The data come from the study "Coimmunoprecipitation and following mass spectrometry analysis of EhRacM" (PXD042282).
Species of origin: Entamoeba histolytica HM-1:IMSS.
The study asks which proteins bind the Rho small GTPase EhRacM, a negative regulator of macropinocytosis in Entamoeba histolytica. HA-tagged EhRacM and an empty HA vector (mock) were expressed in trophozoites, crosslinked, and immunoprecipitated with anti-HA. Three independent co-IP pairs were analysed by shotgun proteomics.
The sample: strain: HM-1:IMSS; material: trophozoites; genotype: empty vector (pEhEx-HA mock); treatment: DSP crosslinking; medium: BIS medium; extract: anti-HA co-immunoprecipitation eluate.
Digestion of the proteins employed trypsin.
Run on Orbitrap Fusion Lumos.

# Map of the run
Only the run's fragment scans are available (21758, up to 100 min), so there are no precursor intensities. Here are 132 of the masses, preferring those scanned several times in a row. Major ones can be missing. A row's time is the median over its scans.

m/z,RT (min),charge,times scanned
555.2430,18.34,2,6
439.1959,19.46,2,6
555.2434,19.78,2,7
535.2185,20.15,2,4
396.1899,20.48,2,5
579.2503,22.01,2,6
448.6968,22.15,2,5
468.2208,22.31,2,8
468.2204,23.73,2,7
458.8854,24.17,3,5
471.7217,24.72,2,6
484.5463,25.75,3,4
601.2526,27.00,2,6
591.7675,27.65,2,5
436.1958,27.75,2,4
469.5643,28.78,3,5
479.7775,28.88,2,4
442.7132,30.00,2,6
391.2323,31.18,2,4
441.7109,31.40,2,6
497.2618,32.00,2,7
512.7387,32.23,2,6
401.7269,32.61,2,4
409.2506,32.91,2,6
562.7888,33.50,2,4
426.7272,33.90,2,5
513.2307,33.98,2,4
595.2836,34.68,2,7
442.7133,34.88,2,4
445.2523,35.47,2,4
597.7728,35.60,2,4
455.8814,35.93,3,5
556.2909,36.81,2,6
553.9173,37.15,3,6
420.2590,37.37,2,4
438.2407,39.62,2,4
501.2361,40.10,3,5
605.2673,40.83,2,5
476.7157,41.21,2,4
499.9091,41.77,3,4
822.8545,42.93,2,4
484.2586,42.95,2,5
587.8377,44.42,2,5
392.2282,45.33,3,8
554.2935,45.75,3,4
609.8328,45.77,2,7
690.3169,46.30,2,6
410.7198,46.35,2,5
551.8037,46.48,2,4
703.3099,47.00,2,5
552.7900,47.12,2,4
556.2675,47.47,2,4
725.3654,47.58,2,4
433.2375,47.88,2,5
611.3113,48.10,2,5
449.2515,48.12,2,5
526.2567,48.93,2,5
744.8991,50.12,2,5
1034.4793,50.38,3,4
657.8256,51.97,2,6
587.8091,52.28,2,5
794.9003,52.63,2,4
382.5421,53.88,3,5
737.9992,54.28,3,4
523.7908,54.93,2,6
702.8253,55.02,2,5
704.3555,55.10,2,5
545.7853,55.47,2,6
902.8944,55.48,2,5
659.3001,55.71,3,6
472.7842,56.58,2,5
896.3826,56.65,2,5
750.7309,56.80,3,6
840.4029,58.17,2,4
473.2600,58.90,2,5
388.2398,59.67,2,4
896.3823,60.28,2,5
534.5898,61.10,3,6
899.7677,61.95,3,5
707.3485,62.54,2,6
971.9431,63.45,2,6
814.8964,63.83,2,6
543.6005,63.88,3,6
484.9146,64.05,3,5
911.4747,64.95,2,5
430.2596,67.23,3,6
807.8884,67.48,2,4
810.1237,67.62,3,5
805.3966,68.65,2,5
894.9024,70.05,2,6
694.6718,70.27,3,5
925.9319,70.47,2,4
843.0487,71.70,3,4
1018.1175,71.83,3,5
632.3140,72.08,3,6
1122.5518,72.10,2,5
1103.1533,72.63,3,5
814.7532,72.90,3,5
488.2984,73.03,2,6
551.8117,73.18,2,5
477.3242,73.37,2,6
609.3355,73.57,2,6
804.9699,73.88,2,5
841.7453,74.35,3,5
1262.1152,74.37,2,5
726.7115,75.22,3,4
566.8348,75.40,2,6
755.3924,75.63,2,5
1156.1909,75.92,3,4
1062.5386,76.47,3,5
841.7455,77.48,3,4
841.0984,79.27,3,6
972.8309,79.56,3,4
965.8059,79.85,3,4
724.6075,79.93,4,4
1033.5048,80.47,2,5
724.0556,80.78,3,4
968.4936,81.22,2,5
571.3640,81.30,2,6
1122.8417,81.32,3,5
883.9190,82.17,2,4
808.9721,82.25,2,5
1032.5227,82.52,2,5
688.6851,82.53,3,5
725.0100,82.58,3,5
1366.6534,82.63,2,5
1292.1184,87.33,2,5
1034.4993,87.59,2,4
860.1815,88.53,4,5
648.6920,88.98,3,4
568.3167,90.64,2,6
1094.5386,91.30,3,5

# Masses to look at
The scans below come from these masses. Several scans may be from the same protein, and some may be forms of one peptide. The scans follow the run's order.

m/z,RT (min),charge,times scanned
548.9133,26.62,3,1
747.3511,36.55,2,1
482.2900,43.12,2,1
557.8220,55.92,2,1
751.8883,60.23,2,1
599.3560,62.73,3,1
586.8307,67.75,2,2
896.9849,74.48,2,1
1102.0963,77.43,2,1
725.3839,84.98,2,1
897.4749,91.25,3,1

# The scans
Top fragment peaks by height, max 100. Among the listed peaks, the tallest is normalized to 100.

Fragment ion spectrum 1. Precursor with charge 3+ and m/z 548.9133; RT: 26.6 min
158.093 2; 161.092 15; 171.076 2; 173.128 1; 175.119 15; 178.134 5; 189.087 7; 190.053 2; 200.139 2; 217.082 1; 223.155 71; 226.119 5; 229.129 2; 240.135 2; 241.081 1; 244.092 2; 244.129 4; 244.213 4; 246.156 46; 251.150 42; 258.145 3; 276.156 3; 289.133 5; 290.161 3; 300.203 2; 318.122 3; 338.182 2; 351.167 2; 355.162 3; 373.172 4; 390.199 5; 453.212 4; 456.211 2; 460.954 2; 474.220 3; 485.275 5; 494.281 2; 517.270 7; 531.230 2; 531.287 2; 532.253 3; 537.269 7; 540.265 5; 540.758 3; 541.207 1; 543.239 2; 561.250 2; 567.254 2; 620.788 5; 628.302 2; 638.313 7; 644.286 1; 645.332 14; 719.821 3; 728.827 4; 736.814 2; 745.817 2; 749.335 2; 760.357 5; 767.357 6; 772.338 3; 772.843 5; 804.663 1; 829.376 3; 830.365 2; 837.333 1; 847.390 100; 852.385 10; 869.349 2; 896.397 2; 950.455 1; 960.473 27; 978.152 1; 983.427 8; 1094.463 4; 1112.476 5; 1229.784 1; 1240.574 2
Candidate peptides: {"TSTDKESEETFNEK": "secure, 99%"}
From: Long chain 3-ketoacyl-CoA thiolase (EHI_074170, C4M306)
Annotated peaks: 161.092: a2, 171.076: b2-H2O, 189.087: b2, 258.145: y2-H2O, 276.156: y2, 373.172: y3-NH3, 390.199: y3, 537.269: y4, 543.239: parent-NH3³⁺, 620.788: y10²⁺, 638.313: y5, 644.286: b6-H2O, 719.821: y12-H2O²⁺, 728.827: y12²⁺, 749.335: b7, 767.357: y6, 772.338: y13²⁺, 772.843: y13²⁺ isotope, 896.397: y7, 983.427: y8, 1094.463: y9-H2O, 1112.476: y9, 1240.574: y10
Likely also present: HISDNGLDAR, charge 2, m/z 549.27; its peaks: 175.119: y1, 246.156: y2, 251.150: b2, 338.182: b3, 453.212: b4, 531.287: y5, 567.254: b5, 645.332: y6, 760.357: y7, 847.390: y8, 852.385: b8, 960.473: y9

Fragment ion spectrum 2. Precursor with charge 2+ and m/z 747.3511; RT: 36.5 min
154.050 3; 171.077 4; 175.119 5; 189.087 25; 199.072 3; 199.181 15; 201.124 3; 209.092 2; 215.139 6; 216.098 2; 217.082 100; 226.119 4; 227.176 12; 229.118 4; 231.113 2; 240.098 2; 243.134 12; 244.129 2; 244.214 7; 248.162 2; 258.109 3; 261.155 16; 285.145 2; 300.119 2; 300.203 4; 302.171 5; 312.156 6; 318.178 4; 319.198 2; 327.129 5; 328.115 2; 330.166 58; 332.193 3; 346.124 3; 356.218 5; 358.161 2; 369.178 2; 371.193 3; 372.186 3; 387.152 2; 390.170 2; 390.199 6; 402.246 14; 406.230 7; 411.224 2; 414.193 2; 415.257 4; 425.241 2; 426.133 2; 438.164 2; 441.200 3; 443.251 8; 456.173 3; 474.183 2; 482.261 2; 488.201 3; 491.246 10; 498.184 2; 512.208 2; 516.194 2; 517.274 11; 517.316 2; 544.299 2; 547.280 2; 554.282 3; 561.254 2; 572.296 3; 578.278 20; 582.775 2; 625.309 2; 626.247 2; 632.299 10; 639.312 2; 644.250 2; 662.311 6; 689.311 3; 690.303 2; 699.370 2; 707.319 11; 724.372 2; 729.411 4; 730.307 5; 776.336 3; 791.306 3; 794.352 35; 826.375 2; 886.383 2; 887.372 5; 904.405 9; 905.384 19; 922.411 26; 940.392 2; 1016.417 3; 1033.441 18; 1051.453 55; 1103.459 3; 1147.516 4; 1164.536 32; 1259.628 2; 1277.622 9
Candidate peptides: {"SELLEQSESTENK": "secure, 99%"}
From: Long chain 3-ketoacyl-CoA thiolase (EHI_074170, C4M306)
Annotated peaks: 189.087: a2, 199.072: b2-H2O, 199.181: internal-LL-CO, 215.139: internal-EL-CO, 216.098: internal-QS, 217.082: b2, 227.176: internal-LL, 240.098: internal-EQ-H2O, 243.134: internal-EL, 244.129: y2-NH3, 258.109: internal-EQ, 261.155: y2, 302.171: a3, 312.156: b3-H2O, 330.166: b3, 356.218: internal-ELL, 371.193: internal-LEQ, 372.186: y3-H2O, 390.199: y3, 415.257: a4, 425.241: b4-H2O, 443.251: b4, 474.183: internal-EQSE, 491.246: y4, 544.299: a5, 554.282: b5-H2O, 561.254: y5-NH3, 572.296: b5, 578.278: y5, 582.775: y10²⁺, 639.312: y11²⁺, 689.311: y6-H2O, 707.319: y6, 776.336: y7-H2O, 794.352: y7, 904.405: y8-H2O, 905.384: y8-NH3, 922.411: y8, 1033.441: y9-H2O, 1051.453: y9, 1147.516: y10-NH3, 1164.536: y10, 1277.622: y11

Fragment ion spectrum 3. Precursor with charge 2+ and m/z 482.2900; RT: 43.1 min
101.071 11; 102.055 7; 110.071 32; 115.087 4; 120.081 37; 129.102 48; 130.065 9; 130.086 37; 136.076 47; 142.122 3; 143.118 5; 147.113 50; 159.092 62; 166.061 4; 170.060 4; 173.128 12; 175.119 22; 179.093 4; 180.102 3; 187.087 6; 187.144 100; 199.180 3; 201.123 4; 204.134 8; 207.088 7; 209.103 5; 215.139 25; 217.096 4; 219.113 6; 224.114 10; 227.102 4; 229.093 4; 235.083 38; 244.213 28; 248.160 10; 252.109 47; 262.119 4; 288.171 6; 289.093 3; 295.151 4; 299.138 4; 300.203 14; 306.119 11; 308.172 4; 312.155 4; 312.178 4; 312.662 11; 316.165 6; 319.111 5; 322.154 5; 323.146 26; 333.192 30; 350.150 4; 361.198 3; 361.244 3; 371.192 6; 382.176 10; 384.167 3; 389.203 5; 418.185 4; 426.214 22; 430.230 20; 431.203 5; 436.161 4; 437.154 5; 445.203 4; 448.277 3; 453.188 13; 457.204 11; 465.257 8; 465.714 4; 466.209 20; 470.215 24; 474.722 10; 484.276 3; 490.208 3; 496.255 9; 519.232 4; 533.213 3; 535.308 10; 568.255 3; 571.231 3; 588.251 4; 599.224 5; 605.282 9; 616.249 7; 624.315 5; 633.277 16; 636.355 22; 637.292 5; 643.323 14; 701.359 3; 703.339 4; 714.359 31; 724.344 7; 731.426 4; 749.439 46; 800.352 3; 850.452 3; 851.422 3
Candidate peptides: {"TIITSSITK": "secure, 99%"}
From: Long chain 3-ketoacyl-CoA thiolase (EHI_074170, C4M306)
Annotated peaks: 129.102: y1-H2O, 130.086: y1-NH3, 147.113: y1, 187.144: a2, 215.139: b2, 248.160: y2, 361.244: y3, 389.203: internal-ITSS, 448.277: y4, 535.308: y5, 636.355: y6, 731.426: y7-H2O, 749.439: y7

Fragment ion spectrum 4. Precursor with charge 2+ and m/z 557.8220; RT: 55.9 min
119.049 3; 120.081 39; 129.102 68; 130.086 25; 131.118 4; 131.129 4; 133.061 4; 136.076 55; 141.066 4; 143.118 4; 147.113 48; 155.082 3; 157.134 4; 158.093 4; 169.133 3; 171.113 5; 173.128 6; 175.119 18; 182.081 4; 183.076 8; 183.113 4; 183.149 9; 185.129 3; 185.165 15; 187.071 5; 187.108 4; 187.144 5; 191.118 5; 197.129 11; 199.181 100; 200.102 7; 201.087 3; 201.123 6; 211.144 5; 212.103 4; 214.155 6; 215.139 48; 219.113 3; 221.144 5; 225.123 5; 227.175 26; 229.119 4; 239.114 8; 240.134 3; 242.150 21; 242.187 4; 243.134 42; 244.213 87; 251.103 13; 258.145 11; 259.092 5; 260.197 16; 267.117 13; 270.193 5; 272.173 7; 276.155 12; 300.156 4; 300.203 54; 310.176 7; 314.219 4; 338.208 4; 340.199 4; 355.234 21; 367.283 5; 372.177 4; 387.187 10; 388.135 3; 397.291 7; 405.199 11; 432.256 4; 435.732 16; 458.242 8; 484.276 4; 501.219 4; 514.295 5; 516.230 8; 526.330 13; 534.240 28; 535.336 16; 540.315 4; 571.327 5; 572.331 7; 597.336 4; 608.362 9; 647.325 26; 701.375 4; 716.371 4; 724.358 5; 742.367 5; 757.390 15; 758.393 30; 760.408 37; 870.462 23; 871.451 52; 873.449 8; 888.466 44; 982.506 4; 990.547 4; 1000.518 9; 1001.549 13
Candidate peptides: {"IIQLIEEEK": "secure, 99%"}
From: Long chain 3-ketoacyl-CoA thiolase (EHI_074170, C4M306)
Annotated peaks: 129.102: y1-H2O, 130.086: y1-NH3, 147.113: y1, 199.181: a2, 227.175: b2, 258.145: y2-H2O, 276.155: y2, 338.208: b3-NH3, 355.234: b3, 372.177: internal-IEE, 387.187: y3-H2O, 388.135: internal-EEE, 405.199: y3, 435.732: y7-H2O²⁺, 484.276: internal-QLIE, 501.219: internal-IEEE, 516.230: y4-H2O, 534.240: y4, 647.325: y5, 760.408: y6, 870.462: y7-H2O, 888.466: y7, 1001.549: y8

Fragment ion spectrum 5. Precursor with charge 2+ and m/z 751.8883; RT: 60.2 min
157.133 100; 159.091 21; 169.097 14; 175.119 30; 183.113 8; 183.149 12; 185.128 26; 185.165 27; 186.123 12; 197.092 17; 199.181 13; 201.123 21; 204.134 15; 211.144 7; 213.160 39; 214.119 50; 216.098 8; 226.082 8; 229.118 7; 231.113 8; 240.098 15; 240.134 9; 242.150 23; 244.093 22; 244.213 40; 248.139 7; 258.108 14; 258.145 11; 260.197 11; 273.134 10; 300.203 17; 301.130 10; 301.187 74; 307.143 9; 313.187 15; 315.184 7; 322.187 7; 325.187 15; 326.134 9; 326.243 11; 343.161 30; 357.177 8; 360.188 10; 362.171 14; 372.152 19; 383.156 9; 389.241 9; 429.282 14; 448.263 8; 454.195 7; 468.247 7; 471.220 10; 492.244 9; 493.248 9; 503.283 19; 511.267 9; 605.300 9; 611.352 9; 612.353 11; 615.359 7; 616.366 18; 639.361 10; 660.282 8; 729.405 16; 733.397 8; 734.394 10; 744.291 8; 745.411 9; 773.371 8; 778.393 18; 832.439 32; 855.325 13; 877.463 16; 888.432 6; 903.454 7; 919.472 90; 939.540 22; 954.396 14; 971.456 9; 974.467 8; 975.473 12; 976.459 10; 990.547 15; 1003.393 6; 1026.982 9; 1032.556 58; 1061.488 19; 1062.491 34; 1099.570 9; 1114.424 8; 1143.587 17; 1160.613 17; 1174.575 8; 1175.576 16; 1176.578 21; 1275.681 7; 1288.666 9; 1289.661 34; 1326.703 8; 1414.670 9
Candidate peptides: {"VNEQLSSELNELK": "secure, 99%"}
From: Long chain 3-ketoacyl-CoA thiolase (EHI_074170, C4M306)
Annotated peaks: 186.123: a2, 197.092: b2-NH3, 214.119: b2, 260.197: y2, 326.134: b3-NH3, 343.161: b3, 357.177: internal-ELN, 372.152: internal-NEQ, 389.241: y3, 454.195: b4-NH3, 471.220: b4, 503.283: y4, 616.366: y5, 745.411: y6, 832.439: y7, 919.472: y8, 1032.556: y9, 1143.587: y10-NH3, 1160.613: y10, 1289.661: y11
Likely also present: AIQFSDEHGAVC(cam)PLNWKPGK, charge 3, m/z 752.04; its peaks: 185.128: b2, 204.134: y2, 301.187: y3, 313.187: b3, 429.282: y4, 615.359: y5, 729.405: y6, 939.540: y8, 1099.570: y9, 1326.703: y12

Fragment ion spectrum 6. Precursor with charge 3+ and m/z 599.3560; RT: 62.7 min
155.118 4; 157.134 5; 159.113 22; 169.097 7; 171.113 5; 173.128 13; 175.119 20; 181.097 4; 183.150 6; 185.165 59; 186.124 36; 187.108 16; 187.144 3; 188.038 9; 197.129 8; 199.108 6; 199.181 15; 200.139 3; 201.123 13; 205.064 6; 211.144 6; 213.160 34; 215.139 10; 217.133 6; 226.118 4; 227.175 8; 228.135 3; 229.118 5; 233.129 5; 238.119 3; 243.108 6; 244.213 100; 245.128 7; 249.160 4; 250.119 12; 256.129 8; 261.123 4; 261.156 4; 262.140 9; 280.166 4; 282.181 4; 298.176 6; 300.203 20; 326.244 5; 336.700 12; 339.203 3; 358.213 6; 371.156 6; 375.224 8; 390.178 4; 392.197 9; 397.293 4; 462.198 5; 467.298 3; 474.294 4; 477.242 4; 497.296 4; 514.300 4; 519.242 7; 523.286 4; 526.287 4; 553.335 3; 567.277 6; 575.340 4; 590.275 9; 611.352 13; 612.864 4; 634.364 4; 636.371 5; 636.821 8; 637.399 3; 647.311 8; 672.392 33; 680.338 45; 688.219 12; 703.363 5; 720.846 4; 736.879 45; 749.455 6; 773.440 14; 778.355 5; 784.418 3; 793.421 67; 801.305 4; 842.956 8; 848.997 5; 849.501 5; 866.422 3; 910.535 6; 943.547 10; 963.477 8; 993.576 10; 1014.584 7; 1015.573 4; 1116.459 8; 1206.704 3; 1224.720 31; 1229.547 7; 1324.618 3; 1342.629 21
Candidate peptides: {"VSSIGKPLAGLTPTVIDK": "secure, 99%"}
From: Long chain 3-ketoacyl-CoA thiolase (EHI_074170, C4M306)
Annotated peaks: 159.113: a2, 169.097: b2-H2O, 187.108: b2, 256.129: b3-H2O, 262.140: y2, 336.700: y6²⁺, 375.224: y3, 474.294: y4, 575.340: y5, 612.864: y12²⁺, 672.392: y6, 773.440: y7, 848.997: y17²⁺, 849.501: y17²⁺ isotope, 910.535: b10, 943.547: y9, 1014.584: y10, 1206.704: y12-H2O, 1224.720: y12

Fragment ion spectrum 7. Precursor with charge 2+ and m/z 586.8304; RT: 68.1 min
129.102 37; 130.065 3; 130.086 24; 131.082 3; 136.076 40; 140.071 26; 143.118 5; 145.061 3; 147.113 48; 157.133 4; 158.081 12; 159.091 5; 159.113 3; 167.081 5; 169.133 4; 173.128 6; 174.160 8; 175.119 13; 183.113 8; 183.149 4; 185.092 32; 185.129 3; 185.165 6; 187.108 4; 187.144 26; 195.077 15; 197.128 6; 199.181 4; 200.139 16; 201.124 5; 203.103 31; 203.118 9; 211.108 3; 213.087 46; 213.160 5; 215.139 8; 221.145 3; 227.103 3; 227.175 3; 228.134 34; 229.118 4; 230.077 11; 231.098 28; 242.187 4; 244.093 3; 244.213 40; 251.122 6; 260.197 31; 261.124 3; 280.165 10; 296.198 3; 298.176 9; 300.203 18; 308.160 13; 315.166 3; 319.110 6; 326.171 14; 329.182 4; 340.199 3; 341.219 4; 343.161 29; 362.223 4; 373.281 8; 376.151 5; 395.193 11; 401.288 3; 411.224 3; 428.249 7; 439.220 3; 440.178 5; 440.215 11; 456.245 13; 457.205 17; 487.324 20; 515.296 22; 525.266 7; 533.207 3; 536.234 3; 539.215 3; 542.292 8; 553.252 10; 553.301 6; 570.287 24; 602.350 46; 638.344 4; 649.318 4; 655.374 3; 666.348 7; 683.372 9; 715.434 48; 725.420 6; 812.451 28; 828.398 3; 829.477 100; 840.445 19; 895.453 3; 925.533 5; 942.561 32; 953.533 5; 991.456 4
Candidate peptides: {"ETINLDNIIK": "secure, 99%"}
From: Long chain 3-ketoacyl-CoA thiolase (EHI_074170, C4M306)
Annotated peaks: 129.102: y1-H2O, 130.086: y1-NH3, 147.113: y1, 187.144: internal-TI-CO, 197.128: internal-TI-H2O, 199.181: internal-II-CO, 200.139: internal-IN-CO, 201.124: internal-LD-CO, 203.103: a2, 213.087: b2-H2O, 215.139: internal-TI, 227.175: internal-II, 228.134: internal-IN, 229.118: internal-LD, 230.077: internal-DN, 231.098: b2, 242.187: y2-H2O, 260.197: y2, 326.171: b3-H2O, 329.182: internal-TIN, 341.219: internal-INL, 343.161: internal-NLD, 373.281: y3, 440.215: b4-H2O, 456.245: internal-INLD, 457.205: internal-NLDN, 487.324: y4, 553.301: b5-H2O, 602.350: y5, 715.434: y6, 812.451: y7-NH3, 829.477: y7, 895.453: b8-H2O, 925.533: y8-NH3, 942.561: y8

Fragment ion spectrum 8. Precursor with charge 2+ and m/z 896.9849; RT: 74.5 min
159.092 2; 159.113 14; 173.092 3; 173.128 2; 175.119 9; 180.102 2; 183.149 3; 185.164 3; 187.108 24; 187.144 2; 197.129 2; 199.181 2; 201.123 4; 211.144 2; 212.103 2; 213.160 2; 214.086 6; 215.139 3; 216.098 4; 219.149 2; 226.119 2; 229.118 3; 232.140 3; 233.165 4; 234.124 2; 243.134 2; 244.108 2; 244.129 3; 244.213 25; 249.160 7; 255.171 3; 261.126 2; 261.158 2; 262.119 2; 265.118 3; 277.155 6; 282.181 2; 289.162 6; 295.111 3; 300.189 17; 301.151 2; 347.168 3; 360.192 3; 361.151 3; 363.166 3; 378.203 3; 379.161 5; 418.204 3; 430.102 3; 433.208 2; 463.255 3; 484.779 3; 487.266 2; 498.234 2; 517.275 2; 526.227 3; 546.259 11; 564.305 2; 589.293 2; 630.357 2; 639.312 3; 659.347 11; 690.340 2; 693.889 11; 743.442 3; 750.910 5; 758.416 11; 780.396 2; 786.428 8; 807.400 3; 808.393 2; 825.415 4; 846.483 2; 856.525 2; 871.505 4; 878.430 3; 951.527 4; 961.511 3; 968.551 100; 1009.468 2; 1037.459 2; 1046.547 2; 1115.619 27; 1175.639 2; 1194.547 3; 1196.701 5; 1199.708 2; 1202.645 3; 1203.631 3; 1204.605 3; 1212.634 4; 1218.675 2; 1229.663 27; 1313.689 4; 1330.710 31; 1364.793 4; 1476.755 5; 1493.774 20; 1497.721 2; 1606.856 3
Candidate peptides: {"SVIYTNFPIVIQENR": "secure, 99%"}
From: Long chain 3-ketoacyl-CoA thiolase (EHI_074170, C4M306)
Annotated peaks: 159.113: a2, 175.119: y1, 183.149: internal-PI-CO, 185.164: internal-VI-CO, 187.108: b2, 211.144: internal-PI, 213.160: internal-VI, 216.098: internal-TN, 234.124: internal-NF-CO, 249.160: internal-IY-CO, 262.119: internal-NF, 265.118: internal-YT, 277.155: internal-IY, 282.181: b3-H2O, 289.162: y2, 300.189: b3, 360.192: internal-IYT-H2O, 361.151: internal-YTN-H2O, 363.166: internal-TNF, 378.203: internal-IYT, 379.161: internal-YTN, 418.204: y3, 463.255: b4, 484.779: y8²⁺, 526.227: internal-YTNF, 546.259: y4, 564.305: b5, 659.347: y5, 758.416: y6, 807.400: b7-H2O, 808.393: b7-NH3, 825.415: b7, 871.505: y7, 951.527: y8-NH3, 968.551: y8, 1115.619: y9, 1212.634: y10-NH3, 1229.663: y10, 1313.689: y11-NH3, 1330.710: y11, 1476.755: y12-NH3, 1493.774: y12, 1606.856: y13

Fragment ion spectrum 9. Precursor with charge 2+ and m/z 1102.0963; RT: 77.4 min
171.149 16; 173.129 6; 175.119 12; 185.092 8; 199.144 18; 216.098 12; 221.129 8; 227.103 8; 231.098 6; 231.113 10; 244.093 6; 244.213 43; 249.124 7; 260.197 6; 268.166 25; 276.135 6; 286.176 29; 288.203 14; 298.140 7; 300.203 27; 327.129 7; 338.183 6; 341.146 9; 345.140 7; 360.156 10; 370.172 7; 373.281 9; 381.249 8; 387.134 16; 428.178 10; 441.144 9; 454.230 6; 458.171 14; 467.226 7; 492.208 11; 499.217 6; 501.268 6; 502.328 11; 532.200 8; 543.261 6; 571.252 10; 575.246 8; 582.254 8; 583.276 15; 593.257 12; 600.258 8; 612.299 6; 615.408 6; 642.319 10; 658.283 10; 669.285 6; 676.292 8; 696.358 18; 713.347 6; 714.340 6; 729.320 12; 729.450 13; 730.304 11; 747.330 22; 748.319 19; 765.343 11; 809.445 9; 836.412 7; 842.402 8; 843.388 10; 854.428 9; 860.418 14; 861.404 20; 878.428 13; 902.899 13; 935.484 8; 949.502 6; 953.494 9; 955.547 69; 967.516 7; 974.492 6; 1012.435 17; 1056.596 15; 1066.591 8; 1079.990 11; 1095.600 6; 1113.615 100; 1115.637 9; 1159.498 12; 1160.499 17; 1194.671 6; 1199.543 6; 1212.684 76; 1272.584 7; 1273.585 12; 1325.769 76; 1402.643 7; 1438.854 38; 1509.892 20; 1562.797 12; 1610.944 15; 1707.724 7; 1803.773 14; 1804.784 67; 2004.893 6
Candidate peptides: {"FTENTTAIIVGTPENLELIK": "secure, 99%"}
From: Long chain 3-ketoacyl-CoA thiolase (EHI_074170, C4M306)
Annotated peaks: 216.098: internal-NT, 221.129: a2, 227.103: internal-PE, 231.098: internal-TE, 231.113: b2-H2O, 244.093: internal-EN, 249.124: b2, 260.197: y2, 268.166: internal-TAI-H2O, 286.176: internal-TAI, 327.129: internal-TEN-H2O, 341.146: internal-PEN, 345.140: internal-TEN, 360.156: b3-H2O, 373.281: y3, 454.230: internal-PENL, 492.208: b4, 502.328: y4, 575.246: b5-H2O, 583.276: internal-PENLE, 593.257: b5, 615.408: y5, 676.292: b6-H2O, 696.358: internal-PENLEL, 729.450: y6, 747.330: b7-H2O, 748.319: b7-NH3, 765.343: b7, 860.418: b8-H2O, 861.404: b8-NH3, 878.428: b8, 955.547: y8, 974.492: b9-NH3, 1056.596: y9, 1095.600: y10-H2O, 1113.615: y10, 1194.671: y11-H2O, 1212.684: y11, 1325.769: y12, 1438.854: y13, 1509.892: y14, 1610.944: y15

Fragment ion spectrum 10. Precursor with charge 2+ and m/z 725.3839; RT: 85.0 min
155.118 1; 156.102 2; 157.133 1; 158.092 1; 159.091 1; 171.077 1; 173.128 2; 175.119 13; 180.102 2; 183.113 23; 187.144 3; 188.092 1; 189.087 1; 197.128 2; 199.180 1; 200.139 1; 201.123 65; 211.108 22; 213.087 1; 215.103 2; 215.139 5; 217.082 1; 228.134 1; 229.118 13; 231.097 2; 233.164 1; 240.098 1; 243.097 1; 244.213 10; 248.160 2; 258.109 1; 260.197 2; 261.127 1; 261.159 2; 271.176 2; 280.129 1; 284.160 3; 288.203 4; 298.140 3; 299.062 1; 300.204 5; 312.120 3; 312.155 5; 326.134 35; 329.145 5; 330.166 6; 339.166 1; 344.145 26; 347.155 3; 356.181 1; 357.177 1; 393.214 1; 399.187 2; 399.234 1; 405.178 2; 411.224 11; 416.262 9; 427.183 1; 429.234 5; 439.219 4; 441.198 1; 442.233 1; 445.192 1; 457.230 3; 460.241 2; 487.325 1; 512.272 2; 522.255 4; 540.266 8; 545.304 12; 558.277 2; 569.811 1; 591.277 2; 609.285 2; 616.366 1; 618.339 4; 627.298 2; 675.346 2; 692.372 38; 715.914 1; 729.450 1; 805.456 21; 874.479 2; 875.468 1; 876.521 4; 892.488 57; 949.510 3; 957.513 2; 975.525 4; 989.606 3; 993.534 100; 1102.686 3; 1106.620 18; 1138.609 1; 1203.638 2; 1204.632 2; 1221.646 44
Candidate peptides: {"EVDITSLFEQIR": "secure, 99%"}
From: Long chain 3-ketoacyl-CoA thiolase (EHI_074170, C4M306)
Annotated peaks: 158.092: y1-NH3, 171.077: internal-TS-H2O, 175.119: y1, 187.144: internal-IT-CO, 189.087: internal-TS, 197.128: internal-IT-H2O, 201.123: a2, 211.108: b2-H2O, 215.103: internal-VD, 215.139: internal-IT, 229.118: b2, 233.164: internal-LF-CO, 240.098: internal-EQ-H2O, 258.109: internal-EQ, 261.159: internal-LF, 271.176: y2-NH3, 288.203: y2, 312.155: internal-DIT-H2O, 326.134: b3-H2O, 330.166: internal-DIT, 344.145: b3, 399.234: y3-NH3, 405.178: internal-FEQ, 416.262: y3, 429.234: a4, 439.219: b4-H2O, 457.230: b4, 540.266: b5-H2O, 545.304: y4, 558.277: b5, 627.298: b6-H2O, 675.346: y5-NH3, 692.372: y5, 805.456: y6, 874.479: y7-H2O, 875.468: y7-NH3, 892.488: y7, 975.525: y8-H2O, 993.534: y8, 1106.620: y9, 1203.638: y10-H2O, 1204.632: y10-H2O isotope, 1221.646: y10

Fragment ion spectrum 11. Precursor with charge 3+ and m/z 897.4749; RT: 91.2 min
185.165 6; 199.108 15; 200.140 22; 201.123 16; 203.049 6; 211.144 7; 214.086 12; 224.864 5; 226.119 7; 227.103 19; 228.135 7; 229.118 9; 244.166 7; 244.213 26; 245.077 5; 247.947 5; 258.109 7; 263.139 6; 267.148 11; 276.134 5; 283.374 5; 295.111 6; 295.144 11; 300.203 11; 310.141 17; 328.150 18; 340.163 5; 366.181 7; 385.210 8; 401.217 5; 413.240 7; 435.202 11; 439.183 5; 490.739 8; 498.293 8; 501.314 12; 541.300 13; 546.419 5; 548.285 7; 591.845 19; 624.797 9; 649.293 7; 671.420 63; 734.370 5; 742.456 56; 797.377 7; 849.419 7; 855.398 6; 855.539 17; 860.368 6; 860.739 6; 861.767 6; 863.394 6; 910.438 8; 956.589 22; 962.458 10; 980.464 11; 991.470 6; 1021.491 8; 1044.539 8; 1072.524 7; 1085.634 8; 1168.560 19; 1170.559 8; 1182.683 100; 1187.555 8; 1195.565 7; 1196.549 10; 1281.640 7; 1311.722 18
Candidate peptides: {"FFASIVDEAAQSLEPETLAGIINVR": "probable, 90%"}
From: Regulator of nonsense transcripts, putative (EHI_070810, C4M5S7)
Annotated peaks: 199.108: internal-EP-CO, 200.140: internal-IN-CO, 201.123: internal-SI, 227.103: internal-EP, 228.135: internal-IN, 245.077: internal-DE, 267.148: a2, 295.144: b2, 310.141: internal-PET-H2O, 328.150: internal-PET, 366.181: b3, 435.202: b4-H2O, 501.314: y4, 548.285: b5-H2O, 591.845: y11²⁺, 671.420: y6, 742.456: y7, 855.539: y8, 956.589: y9, 962.458: b9-H2O, 980.464: b9, 1085.634: y10, 1182.683: y11, 1311.722: y12

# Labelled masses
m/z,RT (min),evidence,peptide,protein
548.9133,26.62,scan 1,TSTDKESEETFNEK,Long chain 3-ketoacyl-CoA thiolase (C4M306)
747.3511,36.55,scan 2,SELLEQSESTENK,Long chain 3-ketoacyl-CoA thiolase (C4M306)
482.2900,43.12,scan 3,TIITSSITK,Long chain 3-ketoacyl-CoA thiolase (C4M306)
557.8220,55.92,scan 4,IIQLIEEEK,Long chain 3-ketoacyl-CoA thiolase (C4M306)
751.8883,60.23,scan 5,VNEQLSSELNELK,Long chain 3-ketoacyl-CoA thiolase (C4M306)
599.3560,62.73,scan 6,VSSIGKPLAGLTPTVIDK,Long chain 3-ketoacyl-CoA thiolase (C4M306)
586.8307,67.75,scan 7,ETINLDNIIK,Long chain 3-ketoacyl-CoA thiolase (C4M306)
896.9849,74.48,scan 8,SVIYTNFPIVIQENR,Long chain 3-ketoacyl-CoA thiolase (C4M306)
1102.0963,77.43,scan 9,FTENTTAIIVGTPENLELIK,Long chain 3-ketoacyl-CoA thiolase (C4M306)
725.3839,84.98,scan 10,EVDITSLFEQIR,Long chain 3-ketoacyl-CoA thiolase (C4M306)
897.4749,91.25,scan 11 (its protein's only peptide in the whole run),FFASIVDEAAQSLEPETLAGIINVR,"Regulator of nonsense transcripts, putative (C4M5S7) (rests on one peptide)"

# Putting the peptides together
- Scans 1, 2, 3, 4, 5, 6, 7, 8, 9 and 10: 10 peptides of Long chain 3-ketoacyl-CoA thiolase (EHI_074170, C4M306). These scans cover residues 41-49, 103-117, 162-175, 214-233, 265-277, 286-303, 416-428, 439-447, 450-461 and 522-531 of its 543 residues.